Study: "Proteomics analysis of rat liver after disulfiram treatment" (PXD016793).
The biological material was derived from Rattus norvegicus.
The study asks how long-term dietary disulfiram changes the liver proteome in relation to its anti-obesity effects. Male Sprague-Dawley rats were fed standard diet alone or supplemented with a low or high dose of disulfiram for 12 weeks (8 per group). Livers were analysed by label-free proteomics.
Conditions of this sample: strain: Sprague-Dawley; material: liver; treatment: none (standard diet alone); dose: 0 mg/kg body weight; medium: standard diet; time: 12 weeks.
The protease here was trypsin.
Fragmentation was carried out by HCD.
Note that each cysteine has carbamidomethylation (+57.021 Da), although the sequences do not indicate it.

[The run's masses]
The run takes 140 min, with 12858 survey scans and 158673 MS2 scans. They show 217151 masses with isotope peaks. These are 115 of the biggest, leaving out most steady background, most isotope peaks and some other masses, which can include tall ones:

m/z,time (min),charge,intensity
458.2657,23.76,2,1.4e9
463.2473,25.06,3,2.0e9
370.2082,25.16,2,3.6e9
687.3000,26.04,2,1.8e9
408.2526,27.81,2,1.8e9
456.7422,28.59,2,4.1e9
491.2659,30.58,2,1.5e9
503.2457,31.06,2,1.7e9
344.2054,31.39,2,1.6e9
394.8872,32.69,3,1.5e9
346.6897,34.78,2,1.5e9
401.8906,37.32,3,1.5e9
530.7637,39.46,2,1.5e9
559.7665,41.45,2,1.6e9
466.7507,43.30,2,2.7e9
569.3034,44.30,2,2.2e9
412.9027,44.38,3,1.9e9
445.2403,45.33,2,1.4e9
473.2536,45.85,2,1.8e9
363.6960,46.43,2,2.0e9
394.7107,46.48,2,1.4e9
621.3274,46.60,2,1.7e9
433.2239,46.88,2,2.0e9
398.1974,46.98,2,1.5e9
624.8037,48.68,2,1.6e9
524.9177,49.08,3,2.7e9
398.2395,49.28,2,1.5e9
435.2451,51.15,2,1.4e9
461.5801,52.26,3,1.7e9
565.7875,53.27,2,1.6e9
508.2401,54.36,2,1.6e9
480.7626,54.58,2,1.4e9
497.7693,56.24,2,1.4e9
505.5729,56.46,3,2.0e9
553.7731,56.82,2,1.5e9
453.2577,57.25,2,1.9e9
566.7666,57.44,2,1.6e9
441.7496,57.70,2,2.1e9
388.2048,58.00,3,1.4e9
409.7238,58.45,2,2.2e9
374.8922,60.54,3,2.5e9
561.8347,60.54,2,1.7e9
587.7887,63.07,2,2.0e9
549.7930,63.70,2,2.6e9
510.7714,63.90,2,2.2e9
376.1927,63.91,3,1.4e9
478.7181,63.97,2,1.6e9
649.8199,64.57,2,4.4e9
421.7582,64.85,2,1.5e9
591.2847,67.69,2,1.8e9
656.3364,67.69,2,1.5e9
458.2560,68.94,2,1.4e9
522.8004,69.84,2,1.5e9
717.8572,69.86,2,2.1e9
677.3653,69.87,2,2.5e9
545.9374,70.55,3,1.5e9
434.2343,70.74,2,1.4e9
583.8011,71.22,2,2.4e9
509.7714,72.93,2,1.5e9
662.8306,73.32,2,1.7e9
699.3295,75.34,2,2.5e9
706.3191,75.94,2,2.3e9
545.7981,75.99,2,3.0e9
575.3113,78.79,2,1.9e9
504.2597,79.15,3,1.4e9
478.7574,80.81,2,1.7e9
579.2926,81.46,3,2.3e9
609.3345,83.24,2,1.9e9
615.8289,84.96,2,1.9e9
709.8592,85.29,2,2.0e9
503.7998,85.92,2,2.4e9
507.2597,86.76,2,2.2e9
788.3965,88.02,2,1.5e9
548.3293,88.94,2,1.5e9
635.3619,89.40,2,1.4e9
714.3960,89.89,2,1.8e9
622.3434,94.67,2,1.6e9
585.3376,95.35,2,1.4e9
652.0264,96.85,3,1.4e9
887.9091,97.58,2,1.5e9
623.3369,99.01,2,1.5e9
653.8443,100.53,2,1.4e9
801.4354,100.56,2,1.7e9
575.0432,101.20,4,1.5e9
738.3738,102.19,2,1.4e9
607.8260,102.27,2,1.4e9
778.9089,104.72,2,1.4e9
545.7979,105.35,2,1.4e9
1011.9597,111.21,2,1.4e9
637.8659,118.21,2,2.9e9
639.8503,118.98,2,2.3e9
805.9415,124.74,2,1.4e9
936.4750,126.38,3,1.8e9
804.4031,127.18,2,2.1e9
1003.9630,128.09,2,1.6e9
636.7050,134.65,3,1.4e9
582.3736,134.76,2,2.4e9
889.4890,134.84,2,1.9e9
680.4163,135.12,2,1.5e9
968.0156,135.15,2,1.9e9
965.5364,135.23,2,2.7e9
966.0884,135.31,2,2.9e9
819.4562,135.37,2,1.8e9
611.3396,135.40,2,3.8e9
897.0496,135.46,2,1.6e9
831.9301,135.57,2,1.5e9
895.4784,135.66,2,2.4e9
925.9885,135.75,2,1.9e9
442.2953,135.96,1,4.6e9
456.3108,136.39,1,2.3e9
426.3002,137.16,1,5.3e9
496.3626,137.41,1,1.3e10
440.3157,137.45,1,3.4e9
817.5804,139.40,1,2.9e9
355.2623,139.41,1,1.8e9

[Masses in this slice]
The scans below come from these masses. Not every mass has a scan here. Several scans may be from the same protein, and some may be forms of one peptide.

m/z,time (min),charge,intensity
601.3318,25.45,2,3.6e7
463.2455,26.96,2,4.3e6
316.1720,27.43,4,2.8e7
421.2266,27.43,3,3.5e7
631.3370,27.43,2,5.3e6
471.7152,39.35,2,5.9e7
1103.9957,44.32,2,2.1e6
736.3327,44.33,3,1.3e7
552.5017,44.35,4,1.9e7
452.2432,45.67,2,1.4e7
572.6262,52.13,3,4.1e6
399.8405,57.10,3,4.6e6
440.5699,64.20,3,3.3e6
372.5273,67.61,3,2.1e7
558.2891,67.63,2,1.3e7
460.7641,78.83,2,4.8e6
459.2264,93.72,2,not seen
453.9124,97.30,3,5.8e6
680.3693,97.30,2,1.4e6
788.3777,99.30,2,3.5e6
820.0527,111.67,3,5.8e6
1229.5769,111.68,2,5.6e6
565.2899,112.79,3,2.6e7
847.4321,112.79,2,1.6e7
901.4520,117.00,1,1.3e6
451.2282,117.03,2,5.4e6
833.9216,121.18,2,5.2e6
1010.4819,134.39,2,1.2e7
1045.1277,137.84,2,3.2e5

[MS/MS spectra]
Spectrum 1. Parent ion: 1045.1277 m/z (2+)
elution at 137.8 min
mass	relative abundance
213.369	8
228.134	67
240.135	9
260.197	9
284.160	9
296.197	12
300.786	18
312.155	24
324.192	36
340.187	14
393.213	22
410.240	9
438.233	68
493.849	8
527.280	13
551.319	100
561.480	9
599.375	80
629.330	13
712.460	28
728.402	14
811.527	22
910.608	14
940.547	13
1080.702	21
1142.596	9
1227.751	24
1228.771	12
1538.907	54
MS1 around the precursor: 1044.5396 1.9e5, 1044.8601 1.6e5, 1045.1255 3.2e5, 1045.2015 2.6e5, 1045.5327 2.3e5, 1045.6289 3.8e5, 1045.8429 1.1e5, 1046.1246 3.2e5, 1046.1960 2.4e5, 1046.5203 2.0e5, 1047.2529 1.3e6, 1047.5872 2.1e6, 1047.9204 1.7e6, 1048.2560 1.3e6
Call: [Gln->pyro-Glu]-QVLNLPDVFGLVVLPLELK, highly likely, 90%
From: F-box only protein 7 (Fbxo7, Q68FS3)
Peak annotations: 260.197 y2 | 599.375 y5 | 712.460 y6 | 811.527 y7 | 1080.702 y10 | 1538.907 y14 | 324.192 b3 | 438.233 b4 | 551.319 b5 | 296.197 a3 | 410.240 a4 | 228.134 internal LN | 312.155 internal PDV | 340.187 internal PLE | 629.330 internal PDVFGL

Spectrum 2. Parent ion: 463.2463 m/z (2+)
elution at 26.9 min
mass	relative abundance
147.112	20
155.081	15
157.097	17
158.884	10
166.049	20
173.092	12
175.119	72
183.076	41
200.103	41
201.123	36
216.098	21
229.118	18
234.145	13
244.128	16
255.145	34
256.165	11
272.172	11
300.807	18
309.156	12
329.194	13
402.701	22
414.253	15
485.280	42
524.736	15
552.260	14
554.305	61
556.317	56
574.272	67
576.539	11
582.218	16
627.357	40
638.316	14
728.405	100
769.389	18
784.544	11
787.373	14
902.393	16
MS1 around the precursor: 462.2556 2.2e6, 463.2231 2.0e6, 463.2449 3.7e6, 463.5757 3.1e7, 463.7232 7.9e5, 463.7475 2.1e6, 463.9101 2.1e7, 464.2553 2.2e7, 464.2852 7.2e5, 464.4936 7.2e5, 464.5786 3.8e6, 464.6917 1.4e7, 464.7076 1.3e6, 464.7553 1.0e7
Call: GVSQPQPGR, highly likely, 95%
From: Transgelin-2 (Tagln2, Q5XFX0)
Peak annotations: 175.119 y1 | 329.194 y3 | 554.305 y5 | 769.389 y7 | 157.097 b2 | 244.128 b3

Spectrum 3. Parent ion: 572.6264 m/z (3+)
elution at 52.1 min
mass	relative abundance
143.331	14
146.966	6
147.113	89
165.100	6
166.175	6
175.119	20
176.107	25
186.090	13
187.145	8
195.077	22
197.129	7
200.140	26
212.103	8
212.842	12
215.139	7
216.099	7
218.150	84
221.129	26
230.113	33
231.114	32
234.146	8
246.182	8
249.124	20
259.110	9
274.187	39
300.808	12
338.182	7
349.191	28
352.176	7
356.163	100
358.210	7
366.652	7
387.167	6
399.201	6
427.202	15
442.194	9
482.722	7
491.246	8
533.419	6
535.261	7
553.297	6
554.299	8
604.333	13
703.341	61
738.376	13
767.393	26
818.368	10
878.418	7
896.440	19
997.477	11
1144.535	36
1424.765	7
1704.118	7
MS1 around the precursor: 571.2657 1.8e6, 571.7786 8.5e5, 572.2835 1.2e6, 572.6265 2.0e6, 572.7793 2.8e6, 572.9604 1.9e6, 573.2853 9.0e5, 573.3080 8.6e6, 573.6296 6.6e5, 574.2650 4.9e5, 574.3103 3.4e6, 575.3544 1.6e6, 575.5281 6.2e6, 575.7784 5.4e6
Call: TQTLKPTQDPAECVK, almost certain, 99%
From: Solute carrier organic anion transporter family member 1A1 (Slco1a1, P46720) (or a close relative)
Peak annotations: 147.113 y1 | 246.182 y2 | 535.261 y4 | 703.341 y6 | 352.176 y6^2 | 818.368 y7 | 1144.535 y10 | 230.113 b2 | 212.103 b2-H2O | 442.194 internal PTQD

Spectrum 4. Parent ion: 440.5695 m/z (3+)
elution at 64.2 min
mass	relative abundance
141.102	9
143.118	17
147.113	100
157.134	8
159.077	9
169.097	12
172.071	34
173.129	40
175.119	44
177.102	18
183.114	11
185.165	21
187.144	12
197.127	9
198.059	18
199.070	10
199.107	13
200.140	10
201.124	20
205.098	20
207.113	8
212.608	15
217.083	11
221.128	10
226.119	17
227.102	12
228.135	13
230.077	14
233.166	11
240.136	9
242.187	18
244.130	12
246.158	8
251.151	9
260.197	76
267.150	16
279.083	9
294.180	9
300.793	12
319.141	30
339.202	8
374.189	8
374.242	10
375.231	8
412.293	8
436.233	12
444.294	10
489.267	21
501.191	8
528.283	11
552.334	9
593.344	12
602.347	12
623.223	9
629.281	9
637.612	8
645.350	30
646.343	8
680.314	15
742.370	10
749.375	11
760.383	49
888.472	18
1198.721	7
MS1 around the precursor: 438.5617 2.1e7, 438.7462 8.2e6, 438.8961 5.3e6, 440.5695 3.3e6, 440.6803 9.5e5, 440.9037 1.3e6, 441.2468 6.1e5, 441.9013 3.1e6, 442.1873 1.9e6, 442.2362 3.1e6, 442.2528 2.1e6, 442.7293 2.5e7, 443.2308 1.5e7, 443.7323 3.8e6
Call: FGNLKDGVNDIK, almost certain, 99%
From: a variant or close relative of cAMP-dependent protein kinase catalytic subunit beta (Prkacb, P68182)
Peak annotations: 147.113 y1 | 260.197 y2 | 489.267 y4 | 645.350 y6 | 760.383 y7 | 888.472 y8 | 205.098 b2 | 319.141 b3 | 242.187 y2-H2O | 742.370 y7-H2O | 436.233 y8-NH3^2 | 177.102 a2

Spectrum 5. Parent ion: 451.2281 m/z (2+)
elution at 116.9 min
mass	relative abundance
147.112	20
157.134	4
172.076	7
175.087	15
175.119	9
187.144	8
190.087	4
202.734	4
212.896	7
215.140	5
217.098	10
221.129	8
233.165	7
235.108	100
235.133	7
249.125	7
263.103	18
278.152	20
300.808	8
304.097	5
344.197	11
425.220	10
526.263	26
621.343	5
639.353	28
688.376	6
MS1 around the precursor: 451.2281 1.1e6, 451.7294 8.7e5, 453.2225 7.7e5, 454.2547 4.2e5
Call: DFLTFMK, almost certain, 99%
From: Solute carrier organic anion transporter family member 1A1 (Slco1a1, P46720)
Peak annotations: 147.112 y1 | 278.152 y2 | 425.220 y3 | 526.263 y4 | 639.353 y5 | 263.103 b2 | 621.343 y5-H2O | 235.108 a2 | 187.144 internal LT-CO | 215.140 internal LT

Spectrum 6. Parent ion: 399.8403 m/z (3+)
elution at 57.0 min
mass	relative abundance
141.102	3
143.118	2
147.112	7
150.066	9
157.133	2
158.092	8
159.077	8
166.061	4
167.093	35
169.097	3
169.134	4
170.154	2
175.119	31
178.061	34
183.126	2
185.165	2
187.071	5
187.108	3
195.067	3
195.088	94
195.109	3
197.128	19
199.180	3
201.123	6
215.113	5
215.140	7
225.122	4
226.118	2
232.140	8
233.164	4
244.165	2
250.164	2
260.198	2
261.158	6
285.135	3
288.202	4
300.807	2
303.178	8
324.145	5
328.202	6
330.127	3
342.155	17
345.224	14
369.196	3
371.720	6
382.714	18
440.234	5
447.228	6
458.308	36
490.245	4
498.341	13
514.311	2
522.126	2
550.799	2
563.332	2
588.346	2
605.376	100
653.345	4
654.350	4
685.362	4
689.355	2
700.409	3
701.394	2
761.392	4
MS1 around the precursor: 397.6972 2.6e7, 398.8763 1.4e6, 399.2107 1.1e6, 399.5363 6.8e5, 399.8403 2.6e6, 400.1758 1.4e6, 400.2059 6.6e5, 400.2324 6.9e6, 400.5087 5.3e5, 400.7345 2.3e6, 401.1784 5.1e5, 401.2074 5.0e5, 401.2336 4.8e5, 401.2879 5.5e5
Call: no peptide assigned

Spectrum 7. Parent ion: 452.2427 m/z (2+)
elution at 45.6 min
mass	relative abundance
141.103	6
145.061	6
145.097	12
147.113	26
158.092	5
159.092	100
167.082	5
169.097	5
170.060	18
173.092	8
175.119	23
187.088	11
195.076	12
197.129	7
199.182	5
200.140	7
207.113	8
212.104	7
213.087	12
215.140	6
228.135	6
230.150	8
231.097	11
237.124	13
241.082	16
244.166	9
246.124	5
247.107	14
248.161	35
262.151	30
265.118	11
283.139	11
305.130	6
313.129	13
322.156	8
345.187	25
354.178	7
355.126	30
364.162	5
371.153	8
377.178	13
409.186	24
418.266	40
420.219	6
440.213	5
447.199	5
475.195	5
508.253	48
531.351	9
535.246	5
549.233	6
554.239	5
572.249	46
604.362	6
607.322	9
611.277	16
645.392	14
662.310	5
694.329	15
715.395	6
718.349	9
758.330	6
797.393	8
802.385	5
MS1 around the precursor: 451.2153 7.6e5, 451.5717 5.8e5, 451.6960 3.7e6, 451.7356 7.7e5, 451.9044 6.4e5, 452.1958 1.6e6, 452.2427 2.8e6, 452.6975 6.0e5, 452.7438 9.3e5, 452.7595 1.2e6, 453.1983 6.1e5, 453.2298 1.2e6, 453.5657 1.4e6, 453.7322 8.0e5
Call: EENLGITK, almost certain, 99%
From: Solute carrier organic anion transporter family member 1A1 (Slco1a1, P46720)
Peak annotations: 147.113 y1 | 248.161 y2 | 418.266 y4 | 531.351 y5 | 645.392 y6 | 230.150 y2-H2O | 241.082 b2-H2O | 355.126 b3-H2O | 231.097 a2

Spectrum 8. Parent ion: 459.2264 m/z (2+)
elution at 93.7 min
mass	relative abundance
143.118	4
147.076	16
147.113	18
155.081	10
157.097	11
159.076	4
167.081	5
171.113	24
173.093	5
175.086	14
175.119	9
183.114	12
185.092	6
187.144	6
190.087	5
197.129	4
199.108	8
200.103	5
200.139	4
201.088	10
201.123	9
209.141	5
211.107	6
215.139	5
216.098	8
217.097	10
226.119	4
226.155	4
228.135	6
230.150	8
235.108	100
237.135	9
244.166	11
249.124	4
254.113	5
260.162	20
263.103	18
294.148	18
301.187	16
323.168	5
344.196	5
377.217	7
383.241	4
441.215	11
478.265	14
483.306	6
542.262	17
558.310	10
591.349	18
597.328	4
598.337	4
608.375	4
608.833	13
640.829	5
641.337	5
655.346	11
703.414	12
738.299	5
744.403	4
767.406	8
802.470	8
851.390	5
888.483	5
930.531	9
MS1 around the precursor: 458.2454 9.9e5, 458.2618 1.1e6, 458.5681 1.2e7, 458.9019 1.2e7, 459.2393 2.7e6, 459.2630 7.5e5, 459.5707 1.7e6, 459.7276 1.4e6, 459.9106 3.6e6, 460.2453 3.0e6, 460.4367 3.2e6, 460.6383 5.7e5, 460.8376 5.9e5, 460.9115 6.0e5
Against scan 5, the neutral mass is about 16.00 Da heavier. The peaks in common include scan 5's b2 and y1. Shifted by that mass: scan 5's y2 to 294.148, y3 to 441.215, y4 to 542.262, y5 to 655.346.
Call: DFLTFM[Oxidation]K, almost certain, 99%
From: Solute carrier organic anion transporter family member 1A1 (Slco1a1, P46720)
Peak annotations: 147.113 y1 | 294.148 y2 | 441.215 y3 | 542.262 y4 | 655.346 y5 | 263.103 b2 | 230.150 y2-CH4SO | 377.217 y3-CH4SO | 478.265 y4-CH4SO | 591.349 y5-CH4SO | 235.108 a2

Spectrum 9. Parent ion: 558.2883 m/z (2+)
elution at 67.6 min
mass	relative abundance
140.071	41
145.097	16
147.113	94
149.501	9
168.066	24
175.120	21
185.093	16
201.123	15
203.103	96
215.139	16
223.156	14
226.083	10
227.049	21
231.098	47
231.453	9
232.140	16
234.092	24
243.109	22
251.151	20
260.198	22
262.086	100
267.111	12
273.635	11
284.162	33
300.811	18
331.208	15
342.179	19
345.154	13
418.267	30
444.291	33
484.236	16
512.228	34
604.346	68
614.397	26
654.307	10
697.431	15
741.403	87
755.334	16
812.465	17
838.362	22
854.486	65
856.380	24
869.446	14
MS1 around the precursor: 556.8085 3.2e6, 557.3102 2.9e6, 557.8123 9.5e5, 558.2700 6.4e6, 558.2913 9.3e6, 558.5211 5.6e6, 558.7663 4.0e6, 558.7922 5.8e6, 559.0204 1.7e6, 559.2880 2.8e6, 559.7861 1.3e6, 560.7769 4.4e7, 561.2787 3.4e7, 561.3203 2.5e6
Call: TCLHWGTLK, almost certain, 99%
From: Solute carrier organic anion transporter family member 1A1 (Slco1a1, P46720) (or a close relative)
Peak annotations: 147.113 y1 | 260.198 y2 | 418.267 y4 | 604.346 y5 | 741.403 y6 | 854.486 y7 | 262.086 b2 | 512.228 b4 | 755.334 b6 | 856.380 b7 | 201.123 y4-NH3^2 | 838.362 b7-H2O | 234.092 a2 | 484.236 a4 | 215.139 internal TL | 223.156 internal LH-CO | 251.151 internal LH | 345.154 internal WGT

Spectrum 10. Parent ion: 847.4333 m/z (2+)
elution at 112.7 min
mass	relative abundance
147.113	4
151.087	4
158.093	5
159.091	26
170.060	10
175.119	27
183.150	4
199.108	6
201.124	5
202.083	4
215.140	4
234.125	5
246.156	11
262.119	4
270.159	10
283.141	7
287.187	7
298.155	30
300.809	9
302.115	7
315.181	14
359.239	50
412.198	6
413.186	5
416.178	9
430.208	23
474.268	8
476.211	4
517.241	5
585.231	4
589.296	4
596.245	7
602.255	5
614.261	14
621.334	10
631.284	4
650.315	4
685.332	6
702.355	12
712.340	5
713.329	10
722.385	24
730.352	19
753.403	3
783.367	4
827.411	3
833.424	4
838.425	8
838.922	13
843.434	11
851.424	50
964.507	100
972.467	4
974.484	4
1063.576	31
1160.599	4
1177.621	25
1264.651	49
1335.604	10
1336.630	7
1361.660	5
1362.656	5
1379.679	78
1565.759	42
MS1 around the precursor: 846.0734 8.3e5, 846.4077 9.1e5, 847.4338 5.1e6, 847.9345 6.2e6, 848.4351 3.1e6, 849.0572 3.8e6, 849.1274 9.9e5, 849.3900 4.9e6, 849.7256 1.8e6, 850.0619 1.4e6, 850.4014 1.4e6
Call: KWDSNVIETFDIAR, almost certain, 99%
From: StAR-related lipid transfer domain containing 10 (Stard10, Q5BJN1)
Peak annotations: 175.119 y1 | 246.156 y2 | 359.239 y3 | 474.268 y4 | 621.334 y5 | 722.385 y6 | 851.424 y7 | 964.507 y8 | 1063.576 y9 | 1177.621 y10 | 1264.651 y11 | 1379.679 y12 | 1565.759 y13 | 315.181 b2 | 430.208 b3 | 517.241 b4 | 631.284 b5 | 730.352 b6 | 843.434 b7 | 158.093 y1-NH3 | 1160.599 y10-NH3 | 1361.660 y12-H2O | 1362.656 y12-NH3 | 298.155 b2-NH3 | 412.198 b3-H2O | 413.186 b3-NH3 | 614.261 b5-NH3 | 712.340 b6-H2O | 713.329 b6-NH3 | 287.187 a2 | 702.355 a6 | 838.425 precursor-H2O^2 | 838.922 precursor-NH3^2 | 202.083 internal SN | 302.115 internal WD | 416.178 internal DSNV | 159.091 Imm-W

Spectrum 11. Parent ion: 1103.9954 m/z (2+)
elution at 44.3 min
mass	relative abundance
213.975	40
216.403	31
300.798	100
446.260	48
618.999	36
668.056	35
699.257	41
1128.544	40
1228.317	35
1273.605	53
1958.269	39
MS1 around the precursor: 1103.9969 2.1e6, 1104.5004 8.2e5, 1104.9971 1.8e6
Call: ESEHTDVHGSPQVENDGELK, about even, 60% / other, about even, 40%
From: Solute carrier organic anion transporter family member 1A1 (Slco1a1, P46720), if the peptide is right
Peak annotations: 446.260 y4 | 1128.544 y10 | 699.257 b6

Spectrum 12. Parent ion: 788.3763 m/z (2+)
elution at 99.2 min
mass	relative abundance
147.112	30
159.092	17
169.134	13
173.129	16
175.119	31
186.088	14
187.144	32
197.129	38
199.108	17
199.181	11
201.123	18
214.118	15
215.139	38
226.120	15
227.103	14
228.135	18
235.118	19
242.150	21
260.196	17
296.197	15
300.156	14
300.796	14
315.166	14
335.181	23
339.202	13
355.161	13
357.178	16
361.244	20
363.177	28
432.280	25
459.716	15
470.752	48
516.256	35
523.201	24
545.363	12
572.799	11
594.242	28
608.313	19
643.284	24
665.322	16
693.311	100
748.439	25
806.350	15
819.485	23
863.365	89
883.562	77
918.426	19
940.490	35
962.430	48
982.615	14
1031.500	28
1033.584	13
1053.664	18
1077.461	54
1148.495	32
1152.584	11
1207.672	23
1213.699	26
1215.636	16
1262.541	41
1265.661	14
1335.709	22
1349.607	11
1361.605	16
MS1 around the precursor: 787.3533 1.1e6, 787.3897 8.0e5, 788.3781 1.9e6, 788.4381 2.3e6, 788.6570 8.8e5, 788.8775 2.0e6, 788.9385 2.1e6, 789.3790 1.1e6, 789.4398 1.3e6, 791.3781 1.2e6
Call: LTVNADVGYYSW[Dioxidation]R, highly likely, 85% / other, less likely, 15%
From: StAR-related lipid transfer domain containing 10 (Stard10, Q5BJN1)
Peak annotations: 175.119 y1 | 643.284 y4 | 806.350 y5 | 863.365 y6 | 962.430 y7 | 1077.461 y8 | 1148.495 y9 | 1262.541 y10 | 1361.605 y11 | 215.139 b2 | 197.129 b2-H2O | 296.197 b3-H2O | 187.144 a2 | 315.166 internal TVN | 159.092 Imm-W

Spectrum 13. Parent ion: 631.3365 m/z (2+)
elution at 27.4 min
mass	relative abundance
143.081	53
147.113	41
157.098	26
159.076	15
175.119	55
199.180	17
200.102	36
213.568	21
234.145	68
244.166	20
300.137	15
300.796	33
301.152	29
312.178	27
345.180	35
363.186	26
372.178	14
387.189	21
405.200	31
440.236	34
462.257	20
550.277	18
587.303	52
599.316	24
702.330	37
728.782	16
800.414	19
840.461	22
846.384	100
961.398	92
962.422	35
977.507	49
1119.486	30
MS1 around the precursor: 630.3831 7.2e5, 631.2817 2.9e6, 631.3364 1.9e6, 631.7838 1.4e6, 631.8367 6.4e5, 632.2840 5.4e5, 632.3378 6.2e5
Call: GVQHQLHVESK, almost certain, 99%
From: Solute carrier organic anion transporter family member 1A1 (Slco1a1, P46720)
Peak annotations: 147.113 y1 | 234.145 y2 | 363.186 y3 | 462.257 y4 | 599.316 y5 | 840.461 y7 | 977.507 y8 | 157.098 b2 | 550.277 b5 | 800.414 b7 | 345.180 y3-H2O
Probably mixed in: AAGTDGSDFQHR/2 at m/z 631.28, with 143.081 b2 | 175.119 y1 | 200.102 b3 | 301.152 b4 | 312.178 y2 | 440.236 y3 | 587.303 y4 | 702.330 y5 | 846.384 y7 | 1119.486 y10

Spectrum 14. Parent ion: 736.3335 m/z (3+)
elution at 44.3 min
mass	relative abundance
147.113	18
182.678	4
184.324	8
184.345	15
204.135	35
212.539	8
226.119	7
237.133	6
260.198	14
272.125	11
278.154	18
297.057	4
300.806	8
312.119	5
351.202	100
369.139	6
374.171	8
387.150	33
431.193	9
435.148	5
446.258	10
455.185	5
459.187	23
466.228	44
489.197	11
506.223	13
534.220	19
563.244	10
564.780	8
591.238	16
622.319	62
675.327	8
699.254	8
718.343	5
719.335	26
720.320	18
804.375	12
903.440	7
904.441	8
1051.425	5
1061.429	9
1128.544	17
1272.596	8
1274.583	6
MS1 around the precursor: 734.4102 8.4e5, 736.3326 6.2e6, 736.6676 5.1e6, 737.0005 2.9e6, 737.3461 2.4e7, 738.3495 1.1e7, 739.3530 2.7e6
Call: ESEHTDVHGSPQVENDGELK, highly likely, 90%
From: Solute carrier organic anion transporter family member 1A1 (Slco1a1, P46720)
Peak annotations: 147.113 y1 | 260.198 y2 | 446.258 y4 | 675.327 y6 | 804.375 y7 | 903.440 y8 | 1128.544 y10 | 564.780 y10^2 | 1272.596 y12 | 699.254 b6 | 459.187 b8-H2O^2 | 1061.429 b10-H2O | 455.185 internal SEHT

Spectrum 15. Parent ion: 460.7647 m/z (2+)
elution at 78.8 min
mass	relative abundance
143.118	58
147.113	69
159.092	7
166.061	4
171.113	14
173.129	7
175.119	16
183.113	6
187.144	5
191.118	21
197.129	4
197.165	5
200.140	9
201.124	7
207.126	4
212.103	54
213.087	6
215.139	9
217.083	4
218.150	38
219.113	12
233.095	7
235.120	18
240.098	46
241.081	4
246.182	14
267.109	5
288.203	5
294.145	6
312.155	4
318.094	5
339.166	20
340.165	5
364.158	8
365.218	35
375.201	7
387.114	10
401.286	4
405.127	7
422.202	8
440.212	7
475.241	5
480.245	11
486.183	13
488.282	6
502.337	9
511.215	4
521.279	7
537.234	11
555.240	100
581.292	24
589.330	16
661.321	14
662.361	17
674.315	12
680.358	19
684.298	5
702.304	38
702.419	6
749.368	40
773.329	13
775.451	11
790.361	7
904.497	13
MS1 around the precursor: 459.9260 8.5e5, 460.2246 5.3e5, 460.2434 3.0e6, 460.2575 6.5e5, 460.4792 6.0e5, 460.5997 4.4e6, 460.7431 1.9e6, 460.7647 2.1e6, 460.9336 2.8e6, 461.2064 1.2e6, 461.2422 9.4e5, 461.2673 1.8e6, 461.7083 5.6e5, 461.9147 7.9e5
Call: FAITLNNK, highly likely, 90%
From: F-box only protein 7 (Fbxo7, Q68FS3)
Peak annotations: 147.113 y1 | 375.201 y3 | 488.282 y4 | 589.330 y5 | 702.419 y6 | 219.113 b2 | 191.118 a2

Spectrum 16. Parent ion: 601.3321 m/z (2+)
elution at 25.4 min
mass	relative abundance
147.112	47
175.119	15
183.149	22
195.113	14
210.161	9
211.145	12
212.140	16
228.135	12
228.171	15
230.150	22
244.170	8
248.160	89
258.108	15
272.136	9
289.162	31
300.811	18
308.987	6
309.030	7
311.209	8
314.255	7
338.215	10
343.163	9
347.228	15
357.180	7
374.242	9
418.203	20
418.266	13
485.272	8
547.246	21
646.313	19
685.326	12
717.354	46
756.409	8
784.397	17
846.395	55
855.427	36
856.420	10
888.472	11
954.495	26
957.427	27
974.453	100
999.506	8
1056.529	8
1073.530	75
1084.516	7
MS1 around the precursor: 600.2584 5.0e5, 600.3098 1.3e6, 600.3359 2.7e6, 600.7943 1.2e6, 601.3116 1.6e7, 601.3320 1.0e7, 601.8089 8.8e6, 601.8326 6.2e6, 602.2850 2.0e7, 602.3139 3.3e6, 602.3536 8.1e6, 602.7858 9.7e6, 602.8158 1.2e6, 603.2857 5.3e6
Call: KGQQENVAVTK, almost certain, 99%
From: Solute carrier organic anion transporter family member 1A1 (Slco1a1, P46720)
Peak annotations: 147.112 y1 | 248.160 y2 | 347.228 y3 | 418.266 y4 | 888.472 y8 | 685.326 b6 | 343.163 b6^2 | 784.397 b7 | 855.427 b8 | 954.495 b9 | 230.150 y2-H2O | 999.506 y9-NH3 | 1056.529 y10-NH3
Probably mixed in: KVQEAVEENR/2 at m/z 601.31, with 175.119 y1 | 228.171 b2 | 289.162 y2 | 418.203 y3 | 485.272 b4 | 547.246 y4 | 646.313 y5 | 717.354 y6 | 846.395 y7 | 974.453 y8

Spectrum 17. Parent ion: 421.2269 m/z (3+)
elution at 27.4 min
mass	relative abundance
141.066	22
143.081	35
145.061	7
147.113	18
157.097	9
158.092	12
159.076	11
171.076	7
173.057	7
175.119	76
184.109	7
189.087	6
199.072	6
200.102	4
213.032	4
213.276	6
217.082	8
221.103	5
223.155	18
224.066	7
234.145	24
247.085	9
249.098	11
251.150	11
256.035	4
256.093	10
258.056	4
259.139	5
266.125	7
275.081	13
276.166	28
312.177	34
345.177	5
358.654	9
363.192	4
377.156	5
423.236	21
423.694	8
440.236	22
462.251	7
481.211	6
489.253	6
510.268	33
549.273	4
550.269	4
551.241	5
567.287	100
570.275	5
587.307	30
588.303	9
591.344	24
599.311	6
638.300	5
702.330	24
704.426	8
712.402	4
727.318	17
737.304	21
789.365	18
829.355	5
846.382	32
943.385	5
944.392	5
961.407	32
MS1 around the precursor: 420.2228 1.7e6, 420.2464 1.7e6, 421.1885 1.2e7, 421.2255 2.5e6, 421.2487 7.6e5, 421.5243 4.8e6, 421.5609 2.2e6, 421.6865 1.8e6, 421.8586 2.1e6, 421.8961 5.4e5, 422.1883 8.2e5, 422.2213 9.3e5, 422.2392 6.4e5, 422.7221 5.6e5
The same neutral mass as scan 13, at another charge and at about the same time. Recurring here: that scan's b2, b5, y1, y2, y3, y4 and y5.
Call: GVQHQLHVESK, highly likely, 90%
From: Solute carrier organic anion transporter family member 1A1 (Slco1a1, P46720)
Peak annotations: 147.113 y1 | 234.145 y2 | 363.192 y3 | 462.251 y4 | 599.311 y5 | 712.402 y6 | 489.253 y8^2 | 157.097 b2 | 550.269 b5 | 345.177 y3-H2O | 549.273 b10-H2O^2

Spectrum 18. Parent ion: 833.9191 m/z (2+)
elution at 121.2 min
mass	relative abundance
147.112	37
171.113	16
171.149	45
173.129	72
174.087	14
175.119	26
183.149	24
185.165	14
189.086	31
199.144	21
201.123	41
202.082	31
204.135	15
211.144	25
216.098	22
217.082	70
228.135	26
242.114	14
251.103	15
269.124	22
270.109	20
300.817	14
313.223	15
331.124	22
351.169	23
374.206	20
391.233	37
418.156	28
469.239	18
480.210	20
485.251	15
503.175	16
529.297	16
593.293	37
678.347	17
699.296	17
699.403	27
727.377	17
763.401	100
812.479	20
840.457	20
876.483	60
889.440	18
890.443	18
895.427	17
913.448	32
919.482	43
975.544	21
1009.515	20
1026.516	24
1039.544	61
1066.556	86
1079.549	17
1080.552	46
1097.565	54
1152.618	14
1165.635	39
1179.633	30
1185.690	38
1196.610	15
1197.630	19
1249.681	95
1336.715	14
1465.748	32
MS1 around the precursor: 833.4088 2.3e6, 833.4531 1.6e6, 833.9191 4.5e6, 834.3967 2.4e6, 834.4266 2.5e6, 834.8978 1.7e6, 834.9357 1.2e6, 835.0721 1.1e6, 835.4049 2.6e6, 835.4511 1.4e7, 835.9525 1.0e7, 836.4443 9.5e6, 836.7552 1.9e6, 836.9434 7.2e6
Call: SENSPLYIGILEM[Oxidation]GK, almost certain, 99%
From: Solute carrier organic anion transporter family member 1A1 (Slco1a1, P46720)
Peak annotations: 147.112 y1 | 204.135 y2 | 351.169 y3 | 480.210 y4 | 593.293 y5 | 763.401 y7 | 876.483 y8 | 1039.544 y9 | 1249.681 y11 | 1336.715 y12 | 217.082 b2 | 331.124 b3 | 418.156 b4 | 529.297 y5-CH4SO | 699.403 y7-CH4SO | 975.544 y9-CH4SO | 1185.690 y11-CH4SO | 189.086 a2 | 374.206 internal PLY

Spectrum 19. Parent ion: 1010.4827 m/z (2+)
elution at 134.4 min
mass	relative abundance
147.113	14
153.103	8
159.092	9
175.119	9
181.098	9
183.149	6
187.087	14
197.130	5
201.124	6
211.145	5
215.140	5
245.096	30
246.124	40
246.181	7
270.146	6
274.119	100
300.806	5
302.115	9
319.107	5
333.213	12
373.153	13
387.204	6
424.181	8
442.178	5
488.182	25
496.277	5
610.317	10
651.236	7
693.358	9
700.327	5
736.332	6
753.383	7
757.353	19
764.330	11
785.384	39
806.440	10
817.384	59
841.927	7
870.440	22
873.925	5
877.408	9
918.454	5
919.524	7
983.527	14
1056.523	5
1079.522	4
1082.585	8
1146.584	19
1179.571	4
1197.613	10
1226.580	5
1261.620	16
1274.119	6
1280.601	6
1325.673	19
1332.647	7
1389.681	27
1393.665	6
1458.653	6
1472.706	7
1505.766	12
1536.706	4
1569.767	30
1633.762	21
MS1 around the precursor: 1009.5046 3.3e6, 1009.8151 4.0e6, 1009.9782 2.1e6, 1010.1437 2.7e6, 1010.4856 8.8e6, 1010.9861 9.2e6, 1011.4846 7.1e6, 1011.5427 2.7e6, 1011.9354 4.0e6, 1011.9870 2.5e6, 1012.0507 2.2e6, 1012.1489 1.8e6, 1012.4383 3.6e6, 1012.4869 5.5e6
Call: SWLPM[Oxidation]GADYIIM[Oxidation]NYSVK, almost certain, 99%
From: StAR-related lipid transfer domain containing 10 (Stard10, Q5BJN1)
Peak annotations: 147.113 y1 | 246.181 y2 | 333.213 y3 | 496.277 y4 | 610.317 y5 | 757.353 y6 | 870.440 y7 | 983.527 y8 | 1146.584 y9 | 1261.620 y10 | 1332.647 y11 | 1389.681 y12 | 1536.706 y13 | 1633.762 y14 | 817.384 y14^2 | 873.925 y15^2 | 274.119 b2 | 387.204 b3 | 693.358 y6-CH4SO | 806.440 y7-CH4SO | 919.524 y8-CH4SO | 1082.585 y9-CH4SO | 1197.613 y10-CH4SO | 1325.673 y12-CH4SO | 1472.706 y13-CH4SO | 1569.767 y14-CH4SO | 785.384 y14-CH4SO^2 | 841.927 y15-CH4SO^2 | 246.124 a2 | 183.149 internal LP-CO | 211.145 internal LP | 245.096 internal PM[Oxidation] | 302.115 internal PM[Oxidation]G | 373.153 internal PM[Oxidation]GA | 488.182 internal PM[Oxidation]GAD | 159.092 Imm-W

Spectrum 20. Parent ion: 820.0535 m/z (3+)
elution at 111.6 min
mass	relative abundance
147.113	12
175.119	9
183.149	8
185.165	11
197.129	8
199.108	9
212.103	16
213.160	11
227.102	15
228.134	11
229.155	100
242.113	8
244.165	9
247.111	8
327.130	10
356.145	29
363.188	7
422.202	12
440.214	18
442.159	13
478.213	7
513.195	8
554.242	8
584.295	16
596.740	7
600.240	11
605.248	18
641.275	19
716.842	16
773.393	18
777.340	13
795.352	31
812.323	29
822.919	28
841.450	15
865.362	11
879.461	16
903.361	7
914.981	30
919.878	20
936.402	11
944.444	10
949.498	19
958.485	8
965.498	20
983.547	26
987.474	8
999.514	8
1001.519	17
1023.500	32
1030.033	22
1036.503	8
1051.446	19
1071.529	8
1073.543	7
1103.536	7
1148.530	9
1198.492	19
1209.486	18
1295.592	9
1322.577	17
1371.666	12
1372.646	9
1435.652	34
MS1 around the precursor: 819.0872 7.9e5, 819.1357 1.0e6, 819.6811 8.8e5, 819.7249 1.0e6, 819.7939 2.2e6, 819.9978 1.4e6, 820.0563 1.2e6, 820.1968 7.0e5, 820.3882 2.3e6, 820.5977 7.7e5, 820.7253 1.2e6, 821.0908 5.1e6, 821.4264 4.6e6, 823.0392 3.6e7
Call: M[Oxidation]LSHDPDPNGELLPGSPTPEEPI, highly likely, 90%
From: Monocarboxylate transporter 8 (SLC16A2, Q8K1P8)
Peak annotations: 229.155 y2 | 584.295 y5 | 1023.500 y10 | 600.240 b5 | 812.323 b7 | 1209.486 b11 | 605.248 b11^2 | 1322.577 b12 | 1435.652 b13 | 197.129 b2-CH4SO | 596.740 b11-NH3^2 | 242.113 internal PGS | 327.130 internal DPN | 356.145 internal PEE | 440.214 internal PGSPT | 554.242 internal PTPEE

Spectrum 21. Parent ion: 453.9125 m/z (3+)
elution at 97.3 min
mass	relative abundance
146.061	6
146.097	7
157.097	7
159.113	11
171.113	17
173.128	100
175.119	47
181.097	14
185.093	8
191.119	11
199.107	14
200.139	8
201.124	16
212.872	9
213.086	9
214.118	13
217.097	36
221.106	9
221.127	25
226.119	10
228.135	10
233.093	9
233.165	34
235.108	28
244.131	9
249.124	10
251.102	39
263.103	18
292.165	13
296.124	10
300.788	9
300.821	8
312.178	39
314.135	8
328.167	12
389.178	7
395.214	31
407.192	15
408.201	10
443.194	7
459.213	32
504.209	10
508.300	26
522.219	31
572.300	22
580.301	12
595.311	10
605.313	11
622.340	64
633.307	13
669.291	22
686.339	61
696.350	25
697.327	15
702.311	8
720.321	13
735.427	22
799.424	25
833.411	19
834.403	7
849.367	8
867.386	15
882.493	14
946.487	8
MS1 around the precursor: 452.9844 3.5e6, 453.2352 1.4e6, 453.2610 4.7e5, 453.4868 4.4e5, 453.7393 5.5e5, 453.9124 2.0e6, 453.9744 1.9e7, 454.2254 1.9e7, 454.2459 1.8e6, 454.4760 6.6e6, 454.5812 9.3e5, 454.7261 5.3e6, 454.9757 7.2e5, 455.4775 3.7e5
Call: SLGVGLHTFCIR, almost certain, 99%
From: Solute carrier organic anion transporter family member 1A1 (Slco1a1, P46720)
Peak annotations: 175.119 y1 | 595.311 y4 | 696.350 y5 | 833.411 y6 | 946.487 y7 | 580.301 y10^2 | 201.124 b2 | 408.201 y6-H2O^2 | 173.128 a2 | 214.118 internal GVG
Probably mixed in: FDYKDPTFLNLM[Oxidation]HR/4 at m/z 453.97, with 263.103 b2 | 312.178 y2 | 459.213 y3 | 572.300 y4 | 669.291 b5 | 686.339 y5 | 799.424 y6 | 867.386 b7

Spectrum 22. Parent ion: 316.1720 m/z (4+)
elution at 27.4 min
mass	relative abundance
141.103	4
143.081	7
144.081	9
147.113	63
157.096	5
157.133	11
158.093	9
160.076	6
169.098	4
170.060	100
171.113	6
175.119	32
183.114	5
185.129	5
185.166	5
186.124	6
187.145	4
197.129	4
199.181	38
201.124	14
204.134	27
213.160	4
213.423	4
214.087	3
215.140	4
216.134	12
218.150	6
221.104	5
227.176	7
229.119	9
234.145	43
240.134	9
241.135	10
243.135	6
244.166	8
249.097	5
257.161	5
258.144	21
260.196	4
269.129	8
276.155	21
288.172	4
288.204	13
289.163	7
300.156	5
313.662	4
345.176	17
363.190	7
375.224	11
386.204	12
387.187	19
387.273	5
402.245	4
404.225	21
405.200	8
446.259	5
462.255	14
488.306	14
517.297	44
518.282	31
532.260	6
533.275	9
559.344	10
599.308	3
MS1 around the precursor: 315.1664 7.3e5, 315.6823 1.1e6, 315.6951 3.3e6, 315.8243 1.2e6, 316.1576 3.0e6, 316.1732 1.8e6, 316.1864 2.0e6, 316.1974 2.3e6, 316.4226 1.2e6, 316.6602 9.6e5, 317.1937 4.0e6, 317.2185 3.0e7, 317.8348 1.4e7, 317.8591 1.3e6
The same neutral mass as scan 17, in a different charge state and at about the same time. Recurring here: scan 17's b2, y1, y2, y3, y4 and y5.
Call: GVQHQLHVESK, almost certain, 99%
From: Solute carrier organic anion transporter family member 1A1 (Slco1a1, P46720)
Peak annotations: 147.113 y1 | 234.145 y2 | 363.190 y3 | 462.255 y4 | 599.308 y5 | 300.156 y5^2 | 157.096 b2 | 216.134 y2-H2O | 345.176 y3-H2O | 532.260 b5-H2O | 257.161 a3

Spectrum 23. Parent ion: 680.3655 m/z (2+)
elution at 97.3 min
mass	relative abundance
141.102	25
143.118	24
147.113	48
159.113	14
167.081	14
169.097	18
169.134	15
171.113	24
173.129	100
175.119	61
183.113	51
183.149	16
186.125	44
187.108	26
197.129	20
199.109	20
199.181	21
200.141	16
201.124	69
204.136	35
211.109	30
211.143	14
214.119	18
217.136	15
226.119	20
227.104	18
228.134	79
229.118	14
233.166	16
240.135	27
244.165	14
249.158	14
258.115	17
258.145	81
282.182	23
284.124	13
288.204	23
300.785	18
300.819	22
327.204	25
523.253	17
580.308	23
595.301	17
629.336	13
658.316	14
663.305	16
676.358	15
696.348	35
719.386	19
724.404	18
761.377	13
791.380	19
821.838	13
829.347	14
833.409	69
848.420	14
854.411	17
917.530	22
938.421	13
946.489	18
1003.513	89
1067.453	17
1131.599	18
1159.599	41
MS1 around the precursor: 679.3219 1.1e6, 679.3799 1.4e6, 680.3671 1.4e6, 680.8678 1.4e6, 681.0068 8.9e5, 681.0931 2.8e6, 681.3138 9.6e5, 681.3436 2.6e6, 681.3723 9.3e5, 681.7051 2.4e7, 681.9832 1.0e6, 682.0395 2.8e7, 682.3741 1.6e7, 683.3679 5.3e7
Same neutral mass as scan 21, at another charge and at about the same time. Recurring here: that scan's b2, y1, y4, y5, y6, y7 and y10^2.
Call: SLGVGLHTFCIR, almost certain, 99%
From: Solute carrier organic anion transporter family member 1A1 (Slco1a1, P46720)
Peak annotations: 175.119 y1 | 288.204 y2 | 595.301 y4 | 696.348 y5 | 833.409 y6 | 946.489 y7 | 1003.513 y8 | 1159.599 y10 | 580.308 y10^2 | 201.124 b2 | 258.145 b3 | 183.113 b2-H2O | 240.135 b3-H2O | 173.129 a2 | 143.118 internal LG-CO | 171.113 internal LG | 214.119 internal GVG | 327.204 internal LGVG

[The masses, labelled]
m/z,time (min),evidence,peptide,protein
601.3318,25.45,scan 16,KGQQENVAVTK,Slco1a1
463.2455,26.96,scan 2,GVSQPQPGR,Tagln2
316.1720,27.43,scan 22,GVQHQLHVESK,Slco1a1
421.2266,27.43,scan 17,GVQHQLHVESK,Slco1a1
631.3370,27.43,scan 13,GVQHQLHVESK,Slco1a1
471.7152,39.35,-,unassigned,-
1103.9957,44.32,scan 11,ESEHTDVHGSPQVENDGELK (uncertain),"Slco1a1, if the peptide is right"
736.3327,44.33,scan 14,ESEHTDVHGSPQVENDGELK,Slco1a1
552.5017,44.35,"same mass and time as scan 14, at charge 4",ESEHTDVHGSPQVENDGELK,Slco1a1
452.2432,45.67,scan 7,EENLGITK,Slco1a1
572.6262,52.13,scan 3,TQTLKPTQDPAECVK,Slco1a1 (or a close relative)
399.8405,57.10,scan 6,unassigned,-
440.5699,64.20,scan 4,FGNLKDGVNDIK,a variant or close relative of Prkacb
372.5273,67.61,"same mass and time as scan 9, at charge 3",TCLHWGTLK,Slco1a1 (or a close relative)
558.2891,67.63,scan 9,TCLHWGTLK,Slco1a1 (or a close relative)
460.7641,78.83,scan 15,FAITLNNK,Fbxo7
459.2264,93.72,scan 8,DFLTFM[Oxidation]K,Slco1a1
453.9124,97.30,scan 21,SLGVGLHTFCIR,Slco1a1
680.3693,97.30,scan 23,SLGVGLHTFCIR,Slco1a1
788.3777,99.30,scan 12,LTVNADVGYYSW[Dioxidation]R,Stard10
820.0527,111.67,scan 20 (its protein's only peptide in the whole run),M[Oxidation]LSHDPDPNGELLPGSPTPEEPI,SLC16A2 (rests on one peptide)
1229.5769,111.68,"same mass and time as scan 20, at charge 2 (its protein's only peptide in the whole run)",M[Oxidation]LSHDPDPNGELLPGSPTPEEPI,SLC16A2 (rests on one peptide)
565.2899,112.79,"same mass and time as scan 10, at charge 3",KWDSNVIETFDIAR,Stard10
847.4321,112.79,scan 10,KWDSNVIETFDIAR,Stard10
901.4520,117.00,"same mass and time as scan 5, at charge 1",DFLTFMK,Slco1a1
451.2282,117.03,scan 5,DFLTFMK,Slco1a1
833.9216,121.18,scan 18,SENSPLYIGILEM[Oxidation]GK,Slco1a1
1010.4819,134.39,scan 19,SWLPM[Oxidation]GADYIIM[Oxidation]NYSVK,Stard10
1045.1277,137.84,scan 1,[Gln->pyro-Glu]-QVLNLPDVFGLVVLPLELK,Fbxo7

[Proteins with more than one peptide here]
- Scans 1 and 15: 2 peptides of F-box only protein 7 (Fbxo7, Q68FS3). These scans cover residues 46-53 and 322-340 of its 522 residues.
- Scans 3, 5, 7, 8, 9, 13, 14, 16, 17, 18, 21, 22 and 23: 9 peptides of Solute carrier organic anion transporter family member 1A1 (Slco1a1, P46720). These scans cover residues 137-151, 189-203, 273-283, 296-310, 424-434, 545-556, 574-582 and 648-667 of its 670 residues. 2 of the peptides could also come from a close relative. Scan 11 may belong here too.
- Scans 10, 12 and 19: 3 peptides of StAR-related lipid transfer domain containing 10 (Stard10, Q5BJN1). These scans cover residues 169-195 and 210-226 of its 365 residues.